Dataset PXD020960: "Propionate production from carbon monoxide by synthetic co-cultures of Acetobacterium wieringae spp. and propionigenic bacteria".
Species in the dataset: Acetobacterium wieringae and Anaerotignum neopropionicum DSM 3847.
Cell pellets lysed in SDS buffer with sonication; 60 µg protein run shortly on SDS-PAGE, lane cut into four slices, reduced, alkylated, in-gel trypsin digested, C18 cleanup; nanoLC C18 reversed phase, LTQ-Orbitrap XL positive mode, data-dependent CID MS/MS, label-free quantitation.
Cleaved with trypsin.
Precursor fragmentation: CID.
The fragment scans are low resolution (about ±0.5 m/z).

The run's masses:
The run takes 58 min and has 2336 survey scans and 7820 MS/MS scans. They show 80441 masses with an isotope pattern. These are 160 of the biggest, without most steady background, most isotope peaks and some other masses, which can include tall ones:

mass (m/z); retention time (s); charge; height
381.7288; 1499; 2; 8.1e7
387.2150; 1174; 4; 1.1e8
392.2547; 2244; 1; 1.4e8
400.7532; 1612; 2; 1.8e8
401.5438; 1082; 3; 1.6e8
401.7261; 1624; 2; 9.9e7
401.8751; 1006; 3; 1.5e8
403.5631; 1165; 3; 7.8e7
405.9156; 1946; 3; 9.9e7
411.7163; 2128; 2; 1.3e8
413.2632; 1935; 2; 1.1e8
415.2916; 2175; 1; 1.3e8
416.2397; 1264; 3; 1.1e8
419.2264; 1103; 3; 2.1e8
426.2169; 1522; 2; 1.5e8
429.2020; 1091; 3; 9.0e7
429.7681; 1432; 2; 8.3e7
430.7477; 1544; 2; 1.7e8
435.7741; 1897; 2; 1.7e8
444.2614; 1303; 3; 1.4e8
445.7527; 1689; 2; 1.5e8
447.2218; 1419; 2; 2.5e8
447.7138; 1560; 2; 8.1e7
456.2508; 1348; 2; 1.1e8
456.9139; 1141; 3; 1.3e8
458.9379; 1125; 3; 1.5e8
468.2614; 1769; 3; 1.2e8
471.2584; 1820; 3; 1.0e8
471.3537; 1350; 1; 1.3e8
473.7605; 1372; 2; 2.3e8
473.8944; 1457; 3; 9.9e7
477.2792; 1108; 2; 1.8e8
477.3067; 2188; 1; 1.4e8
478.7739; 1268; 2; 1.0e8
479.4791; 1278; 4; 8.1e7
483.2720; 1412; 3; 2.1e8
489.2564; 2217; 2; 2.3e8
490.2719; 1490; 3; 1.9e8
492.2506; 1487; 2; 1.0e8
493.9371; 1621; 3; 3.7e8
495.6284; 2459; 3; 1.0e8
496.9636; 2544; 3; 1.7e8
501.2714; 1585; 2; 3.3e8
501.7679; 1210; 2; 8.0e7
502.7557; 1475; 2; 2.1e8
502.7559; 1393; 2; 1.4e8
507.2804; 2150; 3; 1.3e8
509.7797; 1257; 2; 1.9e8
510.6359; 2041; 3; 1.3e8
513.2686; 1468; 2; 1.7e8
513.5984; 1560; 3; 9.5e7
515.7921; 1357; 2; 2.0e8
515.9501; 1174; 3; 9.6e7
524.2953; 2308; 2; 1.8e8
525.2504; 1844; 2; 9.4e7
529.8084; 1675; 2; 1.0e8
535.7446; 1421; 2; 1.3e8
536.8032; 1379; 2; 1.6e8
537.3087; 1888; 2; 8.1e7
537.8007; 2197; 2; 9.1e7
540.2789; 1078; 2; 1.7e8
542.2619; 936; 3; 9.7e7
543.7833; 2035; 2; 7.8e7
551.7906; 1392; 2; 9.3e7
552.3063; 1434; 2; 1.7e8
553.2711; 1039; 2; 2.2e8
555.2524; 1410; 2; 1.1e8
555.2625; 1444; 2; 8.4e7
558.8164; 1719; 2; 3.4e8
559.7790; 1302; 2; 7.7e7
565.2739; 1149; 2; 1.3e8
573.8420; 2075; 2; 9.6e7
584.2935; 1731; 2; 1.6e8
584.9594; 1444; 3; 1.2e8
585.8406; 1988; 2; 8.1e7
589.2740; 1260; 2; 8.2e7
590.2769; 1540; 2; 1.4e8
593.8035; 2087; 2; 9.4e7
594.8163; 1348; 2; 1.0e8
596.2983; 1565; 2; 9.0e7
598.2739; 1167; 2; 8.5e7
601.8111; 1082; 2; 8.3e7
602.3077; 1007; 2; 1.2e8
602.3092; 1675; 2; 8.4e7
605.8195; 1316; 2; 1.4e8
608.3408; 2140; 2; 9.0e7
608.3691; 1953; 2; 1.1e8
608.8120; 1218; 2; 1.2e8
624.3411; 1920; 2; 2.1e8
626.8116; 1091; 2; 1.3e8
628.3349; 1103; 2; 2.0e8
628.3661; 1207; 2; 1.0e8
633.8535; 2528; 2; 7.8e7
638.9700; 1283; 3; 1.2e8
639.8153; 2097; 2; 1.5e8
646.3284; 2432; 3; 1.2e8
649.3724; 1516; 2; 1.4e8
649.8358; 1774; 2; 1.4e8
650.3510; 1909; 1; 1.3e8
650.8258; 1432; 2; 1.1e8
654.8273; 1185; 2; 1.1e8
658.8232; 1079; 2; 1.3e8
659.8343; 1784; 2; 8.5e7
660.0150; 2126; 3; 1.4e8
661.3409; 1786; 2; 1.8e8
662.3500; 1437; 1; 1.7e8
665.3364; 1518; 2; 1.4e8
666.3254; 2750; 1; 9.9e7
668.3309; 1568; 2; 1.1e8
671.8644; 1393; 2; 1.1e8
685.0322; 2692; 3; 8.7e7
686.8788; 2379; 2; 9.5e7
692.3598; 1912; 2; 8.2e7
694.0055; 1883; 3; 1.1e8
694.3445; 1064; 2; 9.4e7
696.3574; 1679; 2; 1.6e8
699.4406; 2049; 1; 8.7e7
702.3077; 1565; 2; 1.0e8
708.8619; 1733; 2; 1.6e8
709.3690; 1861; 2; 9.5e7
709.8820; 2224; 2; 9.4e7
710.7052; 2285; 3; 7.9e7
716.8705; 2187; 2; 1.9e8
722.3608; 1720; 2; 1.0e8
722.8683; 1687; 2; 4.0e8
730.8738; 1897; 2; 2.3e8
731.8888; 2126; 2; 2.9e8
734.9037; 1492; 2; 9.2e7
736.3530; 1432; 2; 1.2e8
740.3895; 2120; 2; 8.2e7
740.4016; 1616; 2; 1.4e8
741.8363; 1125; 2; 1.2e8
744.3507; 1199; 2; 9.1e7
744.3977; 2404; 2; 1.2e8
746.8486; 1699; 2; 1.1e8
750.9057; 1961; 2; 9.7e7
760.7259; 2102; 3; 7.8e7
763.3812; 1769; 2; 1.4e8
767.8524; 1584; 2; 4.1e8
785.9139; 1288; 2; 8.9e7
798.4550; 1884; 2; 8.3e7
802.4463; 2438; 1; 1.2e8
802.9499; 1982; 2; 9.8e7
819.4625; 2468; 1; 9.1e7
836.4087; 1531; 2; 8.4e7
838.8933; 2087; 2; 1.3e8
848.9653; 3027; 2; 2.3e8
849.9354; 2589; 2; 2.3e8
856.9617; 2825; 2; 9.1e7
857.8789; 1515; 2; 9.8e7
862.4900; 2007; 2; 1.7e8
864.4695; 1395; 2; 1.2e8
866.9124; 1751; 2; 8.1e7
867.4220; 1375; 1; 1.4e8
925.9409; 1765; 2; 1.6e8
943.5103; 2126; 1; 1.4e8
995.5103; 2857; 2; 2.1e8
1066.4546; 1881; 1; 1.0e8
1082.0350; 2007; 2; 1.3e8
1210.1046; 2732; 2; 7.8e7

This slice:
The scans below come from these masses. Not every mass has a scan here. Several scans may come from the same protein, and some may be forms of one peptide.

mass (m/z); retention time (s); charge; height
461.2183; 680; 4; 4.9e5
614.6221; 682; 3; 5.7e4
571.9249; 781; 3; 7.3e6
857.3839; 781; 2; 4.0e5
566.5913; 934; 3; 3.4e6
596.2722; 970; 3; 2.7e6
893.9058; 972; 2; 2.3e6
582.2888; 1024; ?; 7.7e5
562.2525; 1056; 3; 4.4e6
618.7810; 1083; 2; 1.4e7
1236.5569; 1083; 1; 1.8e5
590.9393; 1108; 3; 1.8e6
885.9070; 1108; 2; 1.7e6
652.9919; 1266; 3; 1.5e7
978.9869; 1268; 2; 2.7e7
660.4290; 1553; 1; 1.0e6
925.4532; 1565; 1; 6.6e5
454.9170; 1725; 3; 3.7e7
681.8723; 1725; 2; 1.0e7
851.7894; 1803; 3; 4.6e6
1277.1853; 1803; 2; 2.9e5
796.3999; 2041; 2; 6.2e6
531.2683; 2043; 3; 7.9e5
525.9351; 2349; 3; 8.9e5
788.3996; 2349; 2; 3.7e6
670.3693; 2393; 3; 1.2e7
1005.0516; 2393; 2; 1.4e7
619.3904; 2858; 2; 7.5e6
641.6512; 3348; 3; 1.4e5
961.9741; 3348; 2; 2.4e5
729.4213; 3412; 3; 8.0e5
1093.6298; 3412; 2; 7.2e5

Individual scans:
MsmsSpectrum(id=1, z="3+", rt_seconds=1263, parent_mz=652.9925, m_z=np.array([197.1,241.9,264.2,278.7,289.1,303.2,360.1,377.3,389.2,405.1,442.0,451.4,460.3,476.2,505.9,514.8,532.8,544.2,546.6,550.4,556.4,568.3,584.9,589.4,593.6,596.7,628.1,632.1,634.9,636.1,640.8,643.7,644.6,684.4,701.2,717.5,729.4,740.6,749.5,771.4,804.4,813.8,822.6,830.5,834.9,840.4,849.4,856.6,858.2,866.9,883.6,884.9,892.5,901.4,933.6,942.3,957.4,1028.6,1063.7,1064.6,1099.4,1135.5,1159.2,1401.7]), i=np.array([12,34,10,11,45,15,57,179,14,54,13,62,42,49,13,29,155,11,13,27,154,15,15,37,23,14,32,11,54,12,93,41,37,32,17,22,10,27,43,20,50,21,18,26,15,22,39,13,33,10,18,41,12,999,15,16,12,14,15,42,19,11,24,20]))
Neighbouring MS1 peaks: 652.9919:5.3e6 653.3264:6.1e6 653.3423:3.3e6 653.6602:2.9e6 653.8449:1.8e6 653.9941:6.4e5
Leading candidate: STAAEPDSVVAASSQPVAGGR
Assignment confidence: confident
Alternative assignments: -
Labelled peaks:
377.3 → y8-H2O^2
556.4 → y6
360.1 → y4
289.1 → y3
749.5 → y16^2
460.3 → b5
884.9 → y19^2
849.4 → y18^2
241.9 → b3-H2O
684.4 → y7
514.8 → b11^2
593.6 → b13^2
813.8 → y17^2

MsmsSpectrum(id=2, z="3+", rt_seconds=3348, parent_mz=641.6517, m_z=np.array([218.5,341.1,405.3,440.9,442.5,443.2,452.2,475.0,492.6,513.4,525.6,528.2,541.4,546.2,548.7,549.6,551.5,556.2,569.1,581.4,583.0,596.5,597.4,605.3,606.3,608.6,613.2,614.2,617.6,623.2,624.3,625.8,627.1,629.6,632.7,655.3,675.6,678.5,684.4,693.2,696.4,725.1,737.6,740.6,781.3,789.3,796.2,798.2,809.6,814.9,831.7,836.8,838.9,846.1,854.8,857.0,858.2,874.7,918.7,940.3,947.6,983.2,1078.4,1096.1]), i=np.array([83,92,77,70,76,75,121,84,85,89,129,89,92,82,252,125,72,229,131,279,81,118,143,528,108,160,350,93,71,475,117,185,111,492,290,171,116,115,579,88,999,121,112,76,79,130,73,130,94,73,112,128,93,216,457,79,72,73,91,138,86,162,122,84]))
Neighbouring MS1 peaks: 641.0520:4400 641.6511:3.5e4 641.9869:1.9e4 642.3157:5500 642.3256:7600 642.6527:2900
Leading candidate: DVLDIVGDLSSLDENYR
Assignment confidence: confident
Alternative assignments: -
Labelled peaks:
696.4 → y5
684.4 → y12^2
605.3 → b12-H2O^2
854.8 → y15^2
581.4 → y4
548.7 → y9^2 or b11-H2O^2
556.2 → b5
655.3 → b6
983.2 → y8
940.3 → b9
452.2 → y3
492.6 → y8^2
874.7 → b16^2

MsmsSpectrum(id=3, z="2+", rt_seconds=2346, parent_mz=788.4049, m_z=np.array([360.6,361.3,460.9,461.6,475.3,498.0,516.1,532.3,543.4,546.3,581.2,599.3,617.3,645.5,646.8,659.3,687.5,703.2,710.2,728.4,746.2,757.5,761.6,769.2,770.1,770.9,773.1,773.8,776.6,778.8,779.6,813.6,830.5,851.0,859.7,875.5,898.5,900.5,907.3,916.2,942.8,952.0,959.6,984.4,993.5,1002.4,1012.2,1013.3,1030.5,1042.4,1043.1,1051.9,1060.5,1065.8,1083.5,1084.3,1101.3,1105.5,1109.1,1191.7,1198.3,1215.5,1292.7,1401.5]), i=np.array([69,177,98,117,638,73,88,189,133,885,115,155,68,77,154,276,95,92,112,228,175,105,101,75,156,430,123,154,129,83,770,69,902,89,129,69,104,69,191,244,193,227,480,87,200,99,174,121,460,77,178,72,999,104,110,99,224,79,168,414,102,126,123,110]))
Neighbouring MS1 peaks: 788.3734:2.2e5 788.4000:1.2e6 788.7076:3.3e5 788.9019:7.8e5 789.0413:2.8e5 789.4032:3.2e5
Leading candidate: LGLTMTEGNIANWR
Assignment confidence: confident
Alternative assignments: -
Labelled peaks:
1060.5 → y9
830.5 → y7
546.3 → y4
779.6 → p-H2O^2
475.3 → y3
959.6 → y8
1030.5 → b10
1191.7 → y10
659.3 → y5
728.4 → b7-H2O
361.3 → y2
599.3 → b6-H2O
646.8 → y11^2
1215.5 → b12
1292.7 → y11
1083.5 → b11-H2O
1401.5 → b13
1042.4 → y9-H2O
900.5 → b9-NH3
617.3 → b6

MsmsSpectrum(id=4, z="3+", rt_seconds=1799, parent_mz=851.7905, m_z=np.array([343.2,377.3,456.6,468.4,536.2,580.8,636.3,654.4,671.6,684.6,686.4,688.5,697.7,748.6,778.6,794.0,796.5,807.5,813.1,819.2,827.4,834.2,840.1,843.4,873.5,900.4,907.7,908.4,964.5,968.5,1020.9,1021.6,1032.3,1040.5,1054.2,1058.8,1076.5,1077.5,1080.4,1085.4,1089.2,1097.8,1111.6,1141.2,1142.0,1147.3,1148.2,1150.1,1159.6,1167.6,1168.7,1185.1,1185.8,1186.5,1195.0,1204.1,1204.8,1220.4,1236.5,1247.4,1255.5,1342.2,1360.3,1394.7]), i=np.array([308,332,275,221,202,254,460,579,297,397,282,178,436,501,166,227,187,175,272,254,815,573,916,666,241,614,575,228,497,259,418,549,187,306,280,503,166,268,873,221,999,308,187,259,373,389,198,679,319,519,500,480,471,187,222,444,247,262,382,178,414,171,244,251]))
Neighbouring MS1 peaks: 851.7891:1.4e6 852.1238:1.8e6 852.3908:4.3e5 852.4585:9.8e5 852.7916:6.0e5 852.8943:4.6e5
Leading candidate: KIAAEQNIDLAQVTGTGPQGAITEK
Assignment confidence: probable
Alternative assignments: -
Labelled peaks:
1089.2 → b22^2
827.4 → b16^2
843.4 → y8
900.4 → y9
1167.6 → b11
748.6 → b14^2
1204.1 → b24^2
697.7 → b13^2
1020.9 → y20^2
377.3 → y3
1159.6 → y12
968.5 → b19^2
580.8 → y12^2
1394.7 → b13
1195.0 → b24-H2O^2
1085.4 → y21^2
1032.3 → b21^2
1076.5 → y21-H2O^2

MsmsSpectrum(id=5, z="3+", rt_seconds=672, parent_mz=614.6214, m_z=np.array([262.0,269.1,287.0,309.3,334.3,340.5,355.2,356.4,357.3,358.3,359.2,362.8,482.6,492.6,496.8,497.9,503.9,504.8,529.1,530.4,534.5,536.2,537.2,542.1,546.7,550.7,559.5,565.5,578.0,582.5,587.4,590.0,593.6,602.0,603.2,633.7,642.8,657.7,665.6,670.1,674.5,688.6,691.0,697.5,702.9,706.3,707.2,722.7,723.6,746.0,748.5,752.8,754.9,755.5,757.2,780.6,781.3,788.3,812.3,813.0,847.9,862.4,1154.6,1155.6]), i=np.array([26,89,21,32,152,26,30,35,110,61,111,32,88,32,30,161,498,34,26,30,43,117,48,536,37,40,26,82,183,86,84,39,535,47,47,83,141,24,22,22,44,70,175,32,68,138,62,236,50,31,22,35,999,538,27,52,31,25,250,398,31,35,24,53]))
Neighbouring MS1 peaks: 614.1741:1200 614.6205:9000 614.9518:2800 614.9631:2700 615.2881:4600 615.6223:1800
Leading candidate: FADPQESSKPM[+15.9949]SAM[+15.9949]RK
Assignment confidence: confident
Alternative assignments: -
Labelled peaks:
754.9 → y13^2
755.5 → y6
542.1 → y14^3
503.9 → y13^3
812.3 → y14^2
578.0 → y10^2
497.9 → y13-H2O^3
334.3 → b3
642.8 → y11^2
706.3 → y12^2
536.2 → y14-H2O^3 or b10-NH3^2
534.5 → y9^2
862.4 → b8
559.5 → b5
1154.6 → y10

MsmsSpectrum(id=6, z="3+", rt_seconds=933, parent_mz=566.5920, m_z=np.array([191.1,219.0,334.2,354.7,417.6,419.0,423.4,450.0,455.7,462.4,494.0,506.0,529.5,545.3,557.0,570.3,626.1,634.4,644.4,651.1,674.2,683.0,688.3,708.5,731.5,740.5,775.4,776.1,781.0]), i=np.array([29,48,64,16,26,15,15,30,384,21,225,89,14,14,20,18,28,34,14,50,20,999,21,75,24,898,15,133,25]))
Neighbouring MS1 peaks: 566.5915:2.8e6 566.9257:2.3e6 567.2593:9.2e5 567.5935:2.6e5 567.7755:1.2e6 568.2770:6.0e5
Against scan 5, this peptide measures about 144.09 Da lighter. The peaks in common include that scan's b3. Shifted by that mass, divided by the ion's charge: that scan's y9^2 to 462.4 (y8^2 here), y10^2 to 506.0 (y9^2 here), y12^2 to 634.4 (y11^2 here), y13^2 to 683.0 (y12^2 here), y13^3 to 455.7 (y12^3 here).
Leading candidate: FADPQESSKPM[+15.9949]SAMR
Assignment confidence: possible
Alternative assignments: FADPQESSKPMSAM[+15.9949]R (possible)
The fragments leave the site open.
Labelled peaks for the leading candidate:
683.0 → y12^2
740.5 → y13^2
455.7 → y12^3
494.0 → y13^3
776.1 → y14^2
506.0 → y9^2
708.5 → y6
334.2 → b3
219.0 → b2
634.4 → y11^2
191.1 → a2
731.5 → y13-H2O^2
688.3 → b6
462.4 → y8^2
775.4 → b7

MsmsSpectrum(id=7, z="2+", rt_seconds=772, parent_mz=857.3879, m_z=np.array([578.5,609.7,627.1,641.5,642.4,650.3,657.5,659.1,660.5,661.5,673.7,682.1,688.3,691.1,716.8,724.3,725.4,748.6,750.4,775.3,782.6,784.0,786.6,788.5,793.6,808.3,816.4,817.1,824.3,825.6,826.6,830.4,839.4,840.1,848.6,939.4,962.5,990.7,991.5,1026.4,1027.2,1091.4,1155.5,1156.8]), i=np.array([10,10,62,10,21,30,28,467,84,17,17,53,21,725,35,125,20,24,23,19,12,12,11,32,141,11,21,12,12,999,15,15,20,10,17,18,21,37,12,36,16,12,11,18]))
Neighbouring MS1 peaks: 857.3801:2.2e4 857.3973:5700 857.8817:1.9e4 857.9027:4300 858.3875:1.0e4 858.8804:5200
Compared with scan 5, this peptide measures about 128.08 Da lighter. Shifted by that mass, divided by the ion's charge: that scan's y6 to 627.1 (y5 here), y10 to 1026.4 (y9 here), y12^2 to 642.4 (y11^2 here), y13^2 to 691.1 (y12^2 here).
Leading candidate: FADPQESSKPM[+15.9949]SAM[+15.9949]R
Assignment confidence: confident
Alternative assignments: -
Labelled peaks:
691.1 → y12^2
724.3 → y6
627.1 → y5
1026.4 → y9
688.3 → b6
642.4 → y11^2
962.5 → a9
725.4 → y6 iso1

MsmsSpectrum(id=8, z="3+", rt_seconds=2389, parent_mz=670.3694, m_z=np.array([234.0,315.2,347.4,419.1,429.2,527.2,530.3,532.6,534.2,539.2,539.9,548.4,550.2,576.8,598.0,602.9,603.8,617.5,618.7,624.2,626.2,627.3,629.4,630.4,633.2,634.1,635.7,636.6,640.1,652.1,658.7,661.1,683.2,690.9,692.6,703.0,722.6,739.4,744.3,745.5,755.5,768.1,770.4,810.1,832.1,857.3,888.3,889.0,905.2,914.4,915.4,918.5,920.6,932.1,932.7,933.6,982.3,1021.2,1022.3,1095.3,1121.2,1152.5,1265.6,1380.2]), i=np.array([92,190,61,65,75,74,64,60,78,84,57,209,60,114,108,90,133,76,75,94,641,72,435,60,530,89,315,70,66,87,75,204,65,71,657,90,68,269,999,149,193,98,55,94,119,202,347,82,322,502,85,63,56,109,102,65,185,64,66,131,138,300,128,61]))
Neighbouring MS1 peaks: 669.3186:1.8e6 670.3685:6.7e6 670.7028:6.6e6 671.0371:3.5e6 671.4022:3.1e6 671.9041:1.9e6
Leading candidate: ISPTAGVIADGLGIDPGQISK
Assignment confidence: confident
Alternative assignments: -
Labelled peaks:
744.3 → y7
692.6 → y14^2
626.2 → b7
633.2 → b14^2
914.4 → y9
629.4 → y6
888.3 → b19^2
905.2 → y19^2
635.7 → y13^2
1152.5 → b13
739.4 → b8 or b16^2
548.4 → b12^2
857.3 → y8
315.2 → y6^2
1265.6 → b14
832.1 → b18^2
576.8 → b13^2
932.1 → b20^2
768.1 → b17^2
624.2 → b14-H2O^2
234.0 → y2
915.4 → y9 iso1
539.2 → b12-H2O^2
429.2 → y8^2
527.2 → b6
627.3 → b7 iso1
690.9 → b15^2
683.2 → y14-H2O^2
630.4 → y6 iso1
770.4 → y16^2

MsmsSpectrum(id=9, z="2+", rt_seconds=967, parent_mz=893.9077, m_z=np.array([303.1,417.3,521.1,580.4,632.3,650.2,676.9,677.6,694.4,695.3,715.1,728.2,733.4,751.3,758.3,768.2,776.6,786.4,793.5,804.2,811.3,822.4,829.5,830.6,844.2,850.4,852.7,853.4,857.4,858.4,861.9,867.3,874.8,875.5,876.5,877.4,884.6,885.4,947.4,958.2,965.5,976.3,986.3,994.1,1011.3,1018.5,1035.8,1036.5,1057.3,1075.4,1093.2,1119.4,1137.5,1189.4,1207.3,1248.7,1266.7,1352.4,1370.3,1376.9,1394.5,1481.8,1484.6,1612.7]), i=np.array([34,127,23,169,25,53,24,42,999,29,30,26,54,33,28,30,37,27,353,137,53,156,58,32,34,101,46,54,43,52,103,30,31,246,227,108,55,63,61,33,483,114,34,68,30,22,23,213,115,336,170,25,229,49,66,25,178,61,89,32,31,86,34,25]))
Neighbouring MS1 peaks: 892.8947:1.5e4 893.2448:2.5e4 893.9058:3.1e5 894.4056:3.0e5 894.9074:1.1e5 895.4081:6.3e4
Leading candidate: M[+15.9949]SASQETAATVNYNQR
Assignment confidence: probable
Alternative assignments: -
Labelled peaks:
694.4 → y5
965.5 → y8
793.5 → y6
1075.4 → b11-H2O
875.5 → b9-H2O
1137.5 → y10
1036.5 → y9
1266.7 → y11
1093.2 → b11
580.4 → y4
822.4 → b8
804.2 → b8-H2O
417.3 → y3
976.3 → b10-H2O
1481.8 → y13
947.4 → y8-H2O
733.4 → b7-H2O
650.2 → b6
1484.6 → b14
303.1 → y2
751.3 → b7
695.3 → y5 iso1
1612.7 → b15
1248.7 → y11-H2O
632.3 → b6-H2O
521.1 → b5
1018.5 → y9-H2O

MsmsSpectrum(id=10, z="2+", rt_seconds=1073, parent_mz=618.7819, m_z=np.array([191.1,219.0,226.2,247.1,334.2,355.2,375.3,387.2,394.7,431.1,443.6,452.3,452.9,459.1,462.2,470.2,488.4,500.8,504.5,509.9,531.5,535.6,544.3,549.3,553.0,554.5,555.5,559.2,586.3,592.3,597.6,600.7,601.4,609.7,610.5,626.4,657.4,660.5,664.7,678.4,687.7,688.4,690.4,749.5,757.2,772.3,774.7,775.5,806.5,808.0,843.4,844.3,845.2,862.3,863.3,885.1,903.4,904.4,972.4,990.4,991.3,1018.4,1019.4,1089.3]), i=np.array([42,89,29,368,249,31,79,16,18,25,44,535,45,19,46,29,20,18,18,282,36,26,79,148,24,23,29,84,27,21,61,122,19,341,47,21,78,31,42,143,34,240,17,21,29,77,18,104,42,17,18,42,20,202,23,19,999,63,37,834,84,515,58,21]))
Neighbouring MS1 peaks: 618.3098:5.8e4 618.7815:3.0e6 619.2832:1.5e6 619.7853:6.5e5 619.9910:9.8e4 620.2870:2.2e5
Compared with scan 7, this peptide measures about 477.21 Da lighter. Recurring here: that scan's b6. Shifted by that mass, divided by the ion's charge: that scan's y6 to 247.1 (y2 here), y9 to 549.3 (y5 here), y12^2 to 452.3 (y8^2 here).
Leading candidate: FADPQESSKPM
Assignment confidence: confident
Alternative assignments: -
Labelled peaks:
903.4 → y8
990.4 → b9
452.3 → y8^2
1018.4 → y9
247.1 → y2
609.7 → p-H2O^2
509.9 → y9^2
334.2 → b3
688.4 → b6
862.3 → b8
549.3 → y5
678.4 → y6
775.5 → b7
219.0 → b2
559.2 → b5
991.3 → b9 iso1
375.3 → y3
904.4 → y8 iso1
1019.4 → y9 iso1
462.2 → y4
191.1 → a2
844.3 → b8-H2O
806.5 → y7
972.4 → b9-H2O
757.2 → b7-H2O
431.1 → b4
863.3 → b8 iso1
1089.3 → y10

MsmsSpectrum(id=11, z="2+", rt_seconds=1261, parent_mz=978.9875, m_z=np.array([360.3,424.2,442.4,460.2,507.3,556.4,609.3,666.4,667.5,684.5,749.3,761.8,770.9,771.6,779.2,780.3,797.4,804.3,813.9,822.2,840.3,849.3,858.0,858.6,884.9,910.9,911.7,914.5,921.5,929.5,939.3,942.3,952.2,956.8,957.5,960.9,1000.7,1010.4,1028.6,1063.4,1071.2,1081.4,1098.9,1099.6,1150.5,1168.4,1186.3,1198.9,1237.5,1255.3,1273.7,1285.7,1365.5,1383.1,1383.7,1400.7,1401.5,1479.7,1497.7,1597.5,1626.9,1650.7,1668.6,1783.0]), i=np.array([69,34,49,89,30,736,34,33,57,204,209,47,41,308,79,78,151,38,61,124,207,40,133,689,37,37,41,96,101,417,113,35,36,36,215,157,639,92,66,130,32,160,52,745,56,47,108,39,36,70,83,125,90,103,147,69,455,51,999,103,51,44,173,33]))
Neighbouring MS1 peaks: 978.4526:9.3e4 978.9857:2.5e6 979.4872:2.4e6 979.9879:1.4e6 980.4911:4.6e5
The same neutral mass as scan 1, at another charge and at about the same time. The peaks in common include scan 1's b5, y4, y6, y7, y16^2, y17^2 and y19^2.
Leading candidate: STAAEPDSVVAASSQPVAGGR
Assignment confidence: confident
Alternative assignments: -
Labelled peaks:
1497.7 → y16
1099.6 → y12
556.4 → y6
858.6 → y9 or b9
1000.7 → y11
1401.5 → b15
929.5 → y10
771.6 → y8
957.5 → b10
749.3 → y16^2
840.3 → b9-H2O
684.5 → y7
1668.6 → b18
1081.4 → b12-H2O or y12-H2O
1383.7 → b15-H2O or y15-NH3
1285.7 → y14
939.3 → b10-H2O
1186.3 → b13
1597.5 → b17
1010.4 → b11-H2O
460.2 → b5
1273.7 → b14
1400.7 → y15
360.3 → y4
1028.6 → b11
813.9 → y17^2
667.5 → y7-NH3
1626.9 → y17
1479.7 → y16-H2O
1168.4 → b13-H2O
1650.7 → b18-H2O
884.9 → y19^2
1783.0 → b20
666.4 → y7-H2O

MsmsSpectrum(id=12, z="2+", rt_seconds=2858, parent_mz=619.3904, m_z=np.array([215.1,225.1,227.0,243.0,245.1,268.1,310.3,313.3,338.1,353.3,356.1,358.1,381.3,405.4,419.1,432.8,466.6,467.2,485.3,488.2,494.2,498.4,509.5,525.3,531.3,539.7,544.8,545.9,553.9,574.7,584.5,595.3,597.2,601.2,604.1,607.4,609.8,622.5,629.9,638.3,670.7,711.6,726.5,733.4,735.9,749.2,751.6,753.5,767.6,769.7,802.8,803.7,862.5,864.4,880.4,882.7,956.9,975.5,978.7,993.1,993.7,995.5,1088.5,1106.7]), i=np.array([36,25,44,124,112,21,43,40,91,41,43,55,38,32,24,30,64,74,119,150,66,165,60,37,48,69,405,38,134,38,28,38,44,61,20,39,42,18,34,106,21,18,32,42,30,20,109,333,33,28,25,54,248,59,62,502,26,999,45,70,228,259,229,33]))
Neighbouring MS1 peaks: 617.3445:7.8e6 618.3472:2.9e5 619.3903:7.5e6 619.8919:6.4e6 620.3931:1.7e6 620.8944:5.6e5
Leading candidate: ELIEKPGLLLL
Assignment confidence: confident
Alternative assignments: -
Labelled peaks:
975.5 → b9-H2O
882.7 → y8
544.8 → b10-H2O^2
753.5 → y7
995.5 → y9
862.5 → b8-H2O
1088.5 → b10-H2O
498.4 → y9^2
488.2 → b9-H2O^2
553.9 → b10^2
243.0 → b2
485.3 → b4
245.1 → y2
338.1 → b3-H2O
467.2 → b4-H2O
880.4 → b8
864.4 → y8-H2O
358.1 → y3
356.1 → b3
595.3 → b5-H2O
215.1 → a2
1106.7 → b10
225.1 → b2-H2O

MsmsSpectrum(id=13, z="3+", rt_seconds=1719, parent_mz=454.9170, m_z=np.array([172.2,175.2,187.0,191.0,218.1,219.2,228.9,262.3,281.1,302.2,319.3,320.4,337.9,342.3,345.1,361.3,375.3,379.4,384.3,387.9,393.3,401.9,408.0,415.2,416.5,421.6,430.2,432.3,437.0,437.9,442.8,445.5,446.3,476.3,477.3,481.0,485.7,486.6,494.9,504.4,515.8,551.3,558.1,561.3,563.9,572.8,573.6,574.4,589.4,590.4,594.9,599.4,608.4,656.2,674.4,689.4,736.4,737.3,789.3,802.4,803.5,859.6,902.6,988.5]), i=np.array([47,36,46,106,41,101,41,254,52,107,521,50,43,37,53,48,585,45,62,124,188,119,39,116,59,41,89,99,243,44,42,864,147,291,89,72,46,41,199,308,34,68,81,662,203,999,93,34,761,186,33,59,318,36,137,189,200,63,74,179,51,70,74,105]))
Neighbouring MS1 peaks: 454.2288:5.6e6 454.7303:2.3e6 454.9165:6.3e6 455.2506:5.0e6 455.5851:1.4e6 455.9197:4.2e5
Leading candidate: FANKLDLGEISR
Assignment confidence: confident
Alternative assignments: -
Labelled peaks:
572.8 → y10^2
561.3 → y5
375.3 → y3
608.4 → y11^2
504.4 → y4
262.3 → y2
563.9 → y10-H2O^2
494.9 → b9^2
689.4 → b6
802.4 → b7
674.4 → y6
401.9 → b7^2
988.5 → b9
219.2 → b2
430.2 → b8^2
789.3 → y7
902.6 → y8
859.6 → b8
551.3 → b10^2
803.5 → b7 iso1
337.9 → y6^2
175.2 → y1
515.8 → y9^2
594.9 → b11^2

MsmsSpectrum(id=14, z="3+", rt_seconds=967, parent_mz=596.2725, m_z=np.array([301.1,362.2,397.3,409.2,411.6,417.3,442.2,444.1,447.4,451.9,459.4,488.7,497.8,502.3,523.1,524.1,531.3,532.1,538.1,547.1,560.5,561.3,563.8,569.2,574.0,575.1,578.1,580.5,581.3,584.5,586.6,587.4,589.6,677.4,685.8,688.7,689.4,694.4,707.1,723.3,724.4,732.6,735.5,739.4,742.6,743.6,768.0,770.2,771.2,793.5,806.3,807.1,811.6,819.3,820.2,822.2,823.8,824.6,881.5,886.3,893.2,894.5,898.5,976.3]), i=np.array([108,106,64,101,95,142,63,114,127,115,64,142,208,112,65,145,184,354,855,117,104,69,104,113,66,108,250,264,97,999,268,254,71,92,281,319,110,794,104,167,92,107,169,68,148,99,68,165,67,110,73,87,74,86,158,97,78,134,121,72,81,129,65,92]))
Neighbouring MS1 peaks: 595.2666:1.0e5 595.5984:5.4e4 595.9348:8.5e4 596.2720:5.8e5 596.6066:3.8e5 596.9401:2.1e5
Same neutral mass as scan 9, at another charge and at about the same time. The peaks in common include that scan's y3, y4, y5 and y6.
Leading candidate: M[+15.9949]SASQETAATVNYNQR
Assignment confidence: confident
Alternative assignments: -
Labelled peaks:
694.4 → y5
685.8 → b13^2
580.5 → y4
497.8 → b10^2
417.3 → y3
894.5 → y7
447.4 → b9^2
793.5 → y6
581.3 → y4 iso1
807.1 → b15^2
811.6 → y15-H2O^2
768.0 → y14-H2O^2
397.3 → y6^2

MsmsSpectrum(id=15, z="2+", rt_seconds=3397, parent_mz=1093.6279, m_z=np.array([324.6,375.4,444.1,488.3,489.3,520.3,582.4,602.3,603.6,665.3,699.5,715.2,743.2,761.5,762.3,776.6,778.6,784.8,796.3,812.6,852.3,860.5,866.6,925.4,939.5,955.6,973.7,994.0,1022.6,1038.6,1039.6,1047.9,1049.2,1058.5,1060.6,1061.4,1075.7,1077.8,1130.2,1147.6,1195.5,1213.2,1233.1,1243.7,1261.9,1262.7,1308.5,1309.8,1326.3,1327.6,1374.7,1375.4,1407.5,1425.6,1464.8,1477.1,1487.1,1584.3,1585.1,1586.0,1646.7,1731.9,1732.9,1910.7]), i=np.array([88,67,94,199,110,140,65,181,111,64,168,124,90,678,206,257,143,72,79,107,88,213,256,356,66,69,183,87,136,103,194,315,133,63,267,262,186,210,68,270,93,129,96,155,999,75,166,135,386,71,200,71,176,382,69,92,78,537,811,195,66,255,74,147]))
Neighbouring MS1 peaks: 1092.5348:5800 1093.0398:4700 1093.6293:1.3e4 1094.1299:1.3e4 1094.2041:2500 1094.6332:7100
Leading candidate: VLLEFPLLNSSIVGTDIVTR
Assignment confidence: confident
Alternative assignments: -
Labelled peaks:
1261.9 → y12
1585.1 → y15
761.5 → y7
1425.6 → b13
925.4 → b8
1147.6 → y11
1060.6 → y10
866.6 → y16^2
1731.9 → y16
860.5 → y8
762.3 → y7 iso1
1374.7 → y13
488.3 → y4
1586.0 → y15 iso1
1039.6 → b9
973.7 → y9
602.3 → b5
699.5 → b6
1243.7 → y12-H2O
1022.6 → b9-NH3
1309.8 → b12-NH3
812.6 → b7
743.2 → y7-H2O
1262.7 → y12 iso1
1732.9 → y16 iso1
1464.8 → b14-H2O
955.6 → y9-H2O
375.4 → y3

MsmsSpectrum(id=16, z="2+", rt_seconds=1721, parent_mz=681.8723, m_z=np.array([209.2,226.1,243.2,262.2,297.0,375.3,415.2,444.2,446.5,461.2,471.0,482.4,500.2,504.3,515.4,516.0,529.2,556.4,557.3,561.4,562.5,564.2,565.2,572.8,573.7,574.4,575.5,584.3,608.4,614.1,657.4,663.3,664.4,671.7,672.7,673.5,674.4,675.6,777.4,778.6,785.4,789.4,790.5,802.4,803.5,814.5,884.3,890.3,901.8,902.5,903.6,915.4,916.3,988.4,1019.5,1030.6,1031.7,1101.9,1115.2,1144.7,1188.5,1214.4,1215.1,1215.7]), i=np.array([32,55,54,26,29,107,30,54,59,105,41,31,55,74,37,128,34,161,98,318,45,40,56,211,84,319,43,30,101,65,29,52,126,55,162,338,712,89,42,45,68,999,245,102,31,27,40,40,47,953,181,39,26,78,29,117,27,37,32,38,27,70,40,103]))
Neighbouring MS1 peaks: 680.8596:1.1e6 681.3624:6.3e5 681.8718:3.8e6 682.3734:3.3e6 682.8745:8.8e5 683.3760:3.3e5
Same neutral mass as scan 13, in a different charge state and at about the same time. Recurring here: that scan's y4, y5, y6, y7, y8, y9^2, y10^2 and y11^2.
Leading candidate: FANKLDLGEISR
Assignment confidence: confident
Alternative assignments: -
Labelled peaks:
789.4 → y7
902.5 → y8
674.4 → y6
574.4 → b5
561.4 → y5
790.5 → y7 iso1
572.8 → y10^2
903.6 → y8 iso1
672.7 → p-H2O^2
556.4 → b5-H2O
516.0 → y9^2
1030.6 → y9
375.3 → y3
461.2 → b4
1215.7 → y11
802.4 → b7
608.4 → y11^2
675.6 → y6 iso1
988.4 → b9
504.3 → y4
785.4 → b7-NH3
444.2 → b4-NH3
562.5 → y5 iso1
575.5 → b5 iso1
1144.7 → y10
803.5 → b7 iso1
657.4 → y6-NH3
1031.7 → y9 iso1
262.2 → y2

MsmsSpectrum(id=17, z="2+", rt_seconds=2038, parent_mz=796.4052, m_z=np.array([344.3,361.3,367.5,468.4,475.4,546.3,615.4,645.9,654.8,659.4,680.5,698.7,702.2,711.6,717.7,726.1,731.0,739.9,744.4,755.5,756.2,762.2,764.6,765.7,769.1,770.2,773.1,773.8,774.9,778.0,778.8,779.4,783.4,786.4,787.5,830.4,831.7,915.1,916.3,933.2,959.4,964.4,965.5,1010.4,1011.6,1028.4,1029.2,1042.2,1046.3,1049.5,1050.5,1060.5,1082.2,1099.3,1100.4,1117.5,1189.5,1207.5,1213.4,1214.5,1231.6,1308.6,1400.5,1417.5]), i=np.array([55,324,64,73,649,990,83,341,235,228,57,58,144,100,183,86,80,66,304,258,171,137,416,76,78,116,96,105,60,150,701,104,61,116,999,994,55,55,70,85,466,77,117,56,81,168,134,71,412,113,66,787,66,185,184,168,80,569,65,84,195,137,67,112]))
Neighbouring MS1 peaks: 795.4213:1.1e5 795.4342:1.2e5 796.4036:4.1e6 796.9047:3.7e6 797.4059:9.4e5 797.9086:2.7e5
Against scan 3, this peptide measures about 16.00 Da heavier. Shared peaks include that scan's y2, y4, y5, y7, y8 and y9. Moved by the same mass, divided by the ion's charge: that scan's b12 to 1231.6, b13 to 1417.5, y10 to 1207.5, y11 to 1308.6, y11^2 to 654.8.
Leading candidate: LGLTM[+15.9949]TEGNIANWR
Assignment confidence: confident
Alternative assignments: -
Labelled peaks:
787.5 → p-H2O^2
830.4 → y7
546.3 → y4
1060.5 → y9
1207.5 → y10
959.4 → y8
361.3 → y2
744.4 → b7-H2O
755.5 → y6-H2O
654.8 → y11^2
659.4 → y5
1231.6 → b12
1117.5 → b11
1308.6 → y11
1417.5 → b13
711.6 → y12^2
1214.5 → b12-NH3
615.4 → b6-H2O
731.0 → y13-H2O^2
1189.5 → y10-H2O
916.3 → b9-NH3
739.9 → y13^2
1213.4 → b12-H2O
344.3 → y2-NH3

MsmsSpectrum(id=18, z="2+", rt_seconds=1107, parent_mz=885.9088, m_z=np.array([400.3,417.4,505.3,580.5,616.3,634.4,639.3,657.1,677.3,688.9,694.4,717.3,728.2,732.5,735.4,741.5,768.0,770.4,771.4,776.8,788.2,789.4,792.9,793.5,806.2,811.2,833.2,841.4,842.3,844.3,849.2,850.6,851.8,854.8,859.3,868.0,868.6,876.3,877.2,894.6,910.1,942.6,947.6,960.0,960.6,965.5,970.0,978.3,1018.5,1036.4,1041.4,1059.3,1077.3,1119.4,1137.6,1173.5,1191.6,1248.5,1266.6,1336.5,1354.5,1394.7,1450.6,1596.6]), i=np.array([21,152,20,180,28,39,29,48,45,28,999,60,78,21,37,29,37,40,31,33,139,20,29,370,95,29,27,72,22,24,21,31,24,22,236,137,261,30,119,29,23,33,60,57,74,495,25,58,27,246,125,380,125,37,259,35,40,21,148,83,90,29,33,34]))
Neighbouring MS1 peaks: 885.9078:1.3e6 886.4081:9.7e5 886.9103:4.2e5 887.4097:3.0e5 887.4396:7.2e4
Relative to scan 14, this peptide measures about 15.99 Da lighter. Recurring here: that scan's y3, y4, y5, y6 and y7.
Leading candidate: MSASQETAATVNYNQR
Assignment confidence: confident
Alternative assignments: -
Labelled peaks:
694.4 → y5
965.5 → y8
793.5 → y6
1137.6 → y10
1036.4 → y9
859.3 → b9-H2O
580.5 → y4
417.4 → y3
1266.6 → y11
788.2 → b8-H2O
1077.3 → b11
806.2 → b8
1354.5 → b13
1336.5 → b13-H2O
947.6 → y8-H2O
717.3 → b7-H2O
978.3 → b10
677.3 → y5-NH3
1191.6 → b12
1119.4 → y10-H2O
735.4 → b7
1173.5 → b12-H2O
1596.6 → b15
776.8 → y14^2
1450.6 → b14-H2O
894.6 → y7
1394.7 → y12
741.5 → y13^2
616.3 → b6-H2O
1018.5 → y9-H2O
400.3 → y3-NH3
1248.5 → y11-H2O
505.3 → b5

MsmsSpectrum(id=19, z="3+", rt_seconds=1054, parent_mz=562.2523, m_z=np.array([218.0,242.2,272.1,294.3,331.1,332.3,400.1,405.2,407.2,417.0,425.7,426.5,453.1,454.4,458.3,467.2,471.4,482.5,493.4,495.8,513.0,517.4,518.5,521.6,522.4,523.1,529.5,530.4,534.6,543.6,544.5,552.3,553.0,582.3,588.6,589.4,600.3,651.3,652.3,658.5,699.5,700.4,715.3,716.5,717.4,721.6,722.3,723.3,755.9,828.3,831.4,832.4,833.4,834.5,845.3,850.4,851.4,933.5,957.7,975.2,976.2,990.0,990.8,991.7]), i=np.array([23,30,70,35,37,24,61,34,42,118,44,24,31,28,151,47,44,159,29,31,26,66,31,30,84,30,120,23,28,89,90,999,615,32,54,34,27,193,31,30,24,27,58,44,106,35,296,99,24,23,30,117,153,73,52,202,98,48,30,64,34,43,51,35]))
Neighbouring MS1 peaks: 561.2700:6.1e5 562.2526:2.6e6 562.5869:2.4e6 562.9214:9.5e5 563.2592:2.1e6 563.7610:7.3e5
Leading candidate: not identified

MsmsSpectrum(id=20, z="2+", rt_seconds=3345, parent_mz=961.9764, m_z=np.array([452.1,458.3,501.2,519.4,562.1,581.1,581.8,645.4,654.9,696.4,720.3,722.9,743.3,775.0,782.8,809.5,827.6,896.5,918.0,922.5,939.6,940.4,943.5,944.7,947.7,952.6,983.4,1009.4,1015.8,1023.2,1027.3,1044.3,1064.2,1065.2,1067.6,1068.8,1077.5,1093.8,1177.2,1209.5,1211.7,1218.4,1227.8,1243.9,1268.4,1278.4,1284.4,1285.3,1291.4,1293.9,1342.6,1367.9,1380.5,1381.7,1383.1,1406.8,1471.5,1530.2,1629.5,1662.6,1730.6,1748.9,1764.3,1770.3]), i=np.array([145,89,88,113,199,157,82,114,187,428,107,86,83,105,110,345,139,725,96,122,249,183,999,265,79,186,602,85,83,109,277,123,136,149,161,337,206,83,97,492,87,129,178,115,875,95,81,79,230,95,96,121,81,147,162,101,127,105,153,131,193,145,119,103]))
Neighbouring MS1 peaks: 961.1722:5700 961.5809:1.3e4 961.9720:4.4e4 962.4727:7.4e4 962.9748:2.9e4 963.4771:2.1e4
The same neutral mass as scan 2, at another charge and at about the same time. Recurring here: that scan's y3, y4, y5 and y8.
Leading candidate: DVLDIVGDLSSLDENYR
Assignment confidence: confident
Alternative assignments: -
Labelled peaks:
1268.4 → y11
896.5 → y7
983.4 → y8
1209.5 → b12-H2O
696.4 → y5
809.5 → y6
1027.3 → b10
581.1 → y4
452.1 → y3
1471.5 → b14
922.5 → b9-H2O
1342.6 → b13
1211.7 → y10
1009.4 → b10-H2O

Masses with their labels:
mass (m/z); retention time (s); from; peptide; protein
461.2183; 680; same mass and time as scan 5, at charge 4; FADPQESSKPM[+15.9949]SAM[+15.9949]RK; Dihydrolipoamide acetyltransferase component of pyruvate dehydrogenase complex (A0ABY6HGC1)
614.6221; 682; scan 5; FADPQESSKPM[+15.9949]SAM[+15.9949]RK; Dihydrolipoamide acetyltransferase component of pyruvate dehydrogenase complex (A0ABY6HGC1)
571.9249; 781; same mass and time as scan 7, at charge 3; FADPQESSKPM[+15.9949]SAM[+15.9949]R; Dihydrolipoamide acetyltransferase component of pyruvate dehydrogenase complex (A0ABY6HGC1)
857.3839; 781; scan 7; FADPQESSKPM[+15.9949]SAM[+15.9949]R; Dihydrolipoamide acetyltransferase component of pyruvate dehydrogenase complex (A0ABY6HGC1)
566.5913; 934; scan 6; FADPQESSKPM[+15.9949]SAMR (site uncertain); Dihydrolipoamide acetyltransferase component of pyruvate dehydrogenase complex (A0ABY6HGC1)
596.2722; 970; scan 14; M[+15.9949]SASQETAATVNYNQR; Dihydrolipoamide acetyltransferase component of pyruvate dehydrogenase complex (A0ABY6HGC1)
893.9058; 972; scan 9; M[+15.9949]SASQETAATVNYNQR; Dihydrolipoamide acetyltransferase component of pyruvate dehydrogenase complex (A0ABY6HGC1)
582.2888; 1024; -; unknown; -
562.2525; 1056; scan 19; unknown; -
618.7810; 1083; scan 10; FADPQESSKPM; Dihydrolipoamide acetyltransferase component of pyruvate dehydrogenase complex (A0ABY6HGC1)
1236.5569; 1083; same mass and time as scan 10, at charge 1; FADPQESSKPM; Dihydrolipoamide acetyltransferase component of pyruvate dehydrogenase complex (A0ABY6HGC1)
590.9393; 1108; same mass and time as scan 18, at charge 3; MSASQETAATVNYNQR; Dihydrolipoamide acetyltransferase component of pyruvate dehydrogenase complex (A0ABY6HGC1)
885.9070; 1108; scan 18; MSASQETAATVNYNQR; Dihydrolipoamide acetyltransferase component of pyruvate dehydrogenase complex (A0ABY6HGC1)
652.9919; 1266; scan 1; STAAEPDSVVAASSQPVAGGR; Dihydrolipoamide acetyltransferase component of pyruvate dehydrogenase complex (A0ABY6HGC1)
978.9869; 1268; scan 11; STAAEPDSVVAASSQPVAGGR; Dihydrolipoamide acetyltransferase component of pyruvate dehydrogenase complex (A0ABY6HGC1)
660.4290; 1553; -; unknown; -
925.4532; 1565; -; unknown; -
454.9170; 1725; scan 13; FANKLDLGEISR; Dihydrolipoamide acetyltransferase component of pyruvate dehydrogenase complex (A0ABY6HGC1)
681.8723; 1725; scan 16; FANKLDLGEISR; Dihydrolipoamide acetyltransferase component of pyruvate dehydrogenase complex (A0ABY6HGC1)
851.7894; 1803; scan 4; KIAAEQNIDLAQVTGTGPQGAITEK; Dihydrolipoamide acetyltransferase component of pyruvate dehydrogenase complex (A0ABY6HGC1)
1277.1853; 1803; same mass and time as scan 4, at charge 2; KIAAEQNIDLAQVTGTGPQGAITEK; Dihydrolipoamide acetyltransferase component of pyruvate dehydrogenase complex (A0ABY6HGC1)
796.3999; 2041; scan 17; LGLTM[+15.9949]TEGNIANWR; Dihydrolipoamide acetyltransferase component of pyruvate dehydrogenase complex (A0ABY6HGC1)
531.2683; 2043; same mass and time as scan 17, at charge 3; LGLTM[+15.9949]TEGNIANWR; Dihydrolipoamide acetyltransferase component of pyruvate dehydrogenase complex (A0ABY6HGC1)
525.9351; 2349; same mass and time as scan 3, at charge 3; LGLTMTEGNIANWR; Dihydrolipoamide acetyltransferase component of pyruvate dehydrogenase complex (A0ABY6HGC1)
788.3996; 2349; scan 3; LGLTMTEGNIANWR; Dihydrolipoamide acetyltransferase component of pyruvate dehydrogenase complex (A0ABY6HGC1)
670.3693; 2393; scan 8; ISPTAGVIADGLGIDPGQISK; Dihydrolipoamide acetyltransferase component of pyruvate dehydrogenase complex (A0ABY6HGC1)
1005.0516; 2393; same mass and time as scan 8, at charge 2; ISPTAGVIADGLGIDPGQISK; Dihydrolipoamide acetyltransferase component of pyruvate dehydrogenase complex (A0ABY6HGC1)
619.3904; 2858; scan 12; ELIEKPGLLLL; Dihydrolipoamide acetyltransferase component of pyruvate dehydrogenase complex (A0ABY6HGC1)
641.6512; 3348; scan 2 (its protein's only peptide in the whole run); DVLDIVGDLSSLDENYR; RING-type E3 ubiquitin transferase (A0A5D0WK29) (rests on one peptide)
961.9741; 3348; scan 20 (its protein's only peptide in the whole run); DVLDIVGDLSSLDENYR; RING-type E3 ubiquitin transferase (A0A5D0WK29) (rests on one peptide)
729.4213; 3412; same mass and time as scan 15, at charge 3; VLLEFPLLNSSIVGTDIVTR; Dihydrolipoamide acetyltransferase component of pyruvate dehydrogenase complex (A0ABY6HGC1)
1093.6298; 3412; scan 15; VLLEFPLLNSSIVGTDIVTR; Dihydrolipoamide acetyltransferase component of pyruvate dehydrogenase complex (A0ABY6HGC1)

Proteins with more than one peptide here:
- Scans 1, 3, 4, 5, 6, 7, 8, 9, 10, 11, 12, 13, 14, 15, 16, 17 and 18: 11 peptides of Dihydrolipoamide acetyltransferase component of pyruvate dehydrogenase complex (LNN31_03925, A0ABY6HGC1, Acetobacterium wieringae). These scans cover residues 10-23, 102-122, 131-155, 171-191, 212-227, 233-248, 280-299, 321-332 and 428-438 of its 438 residues.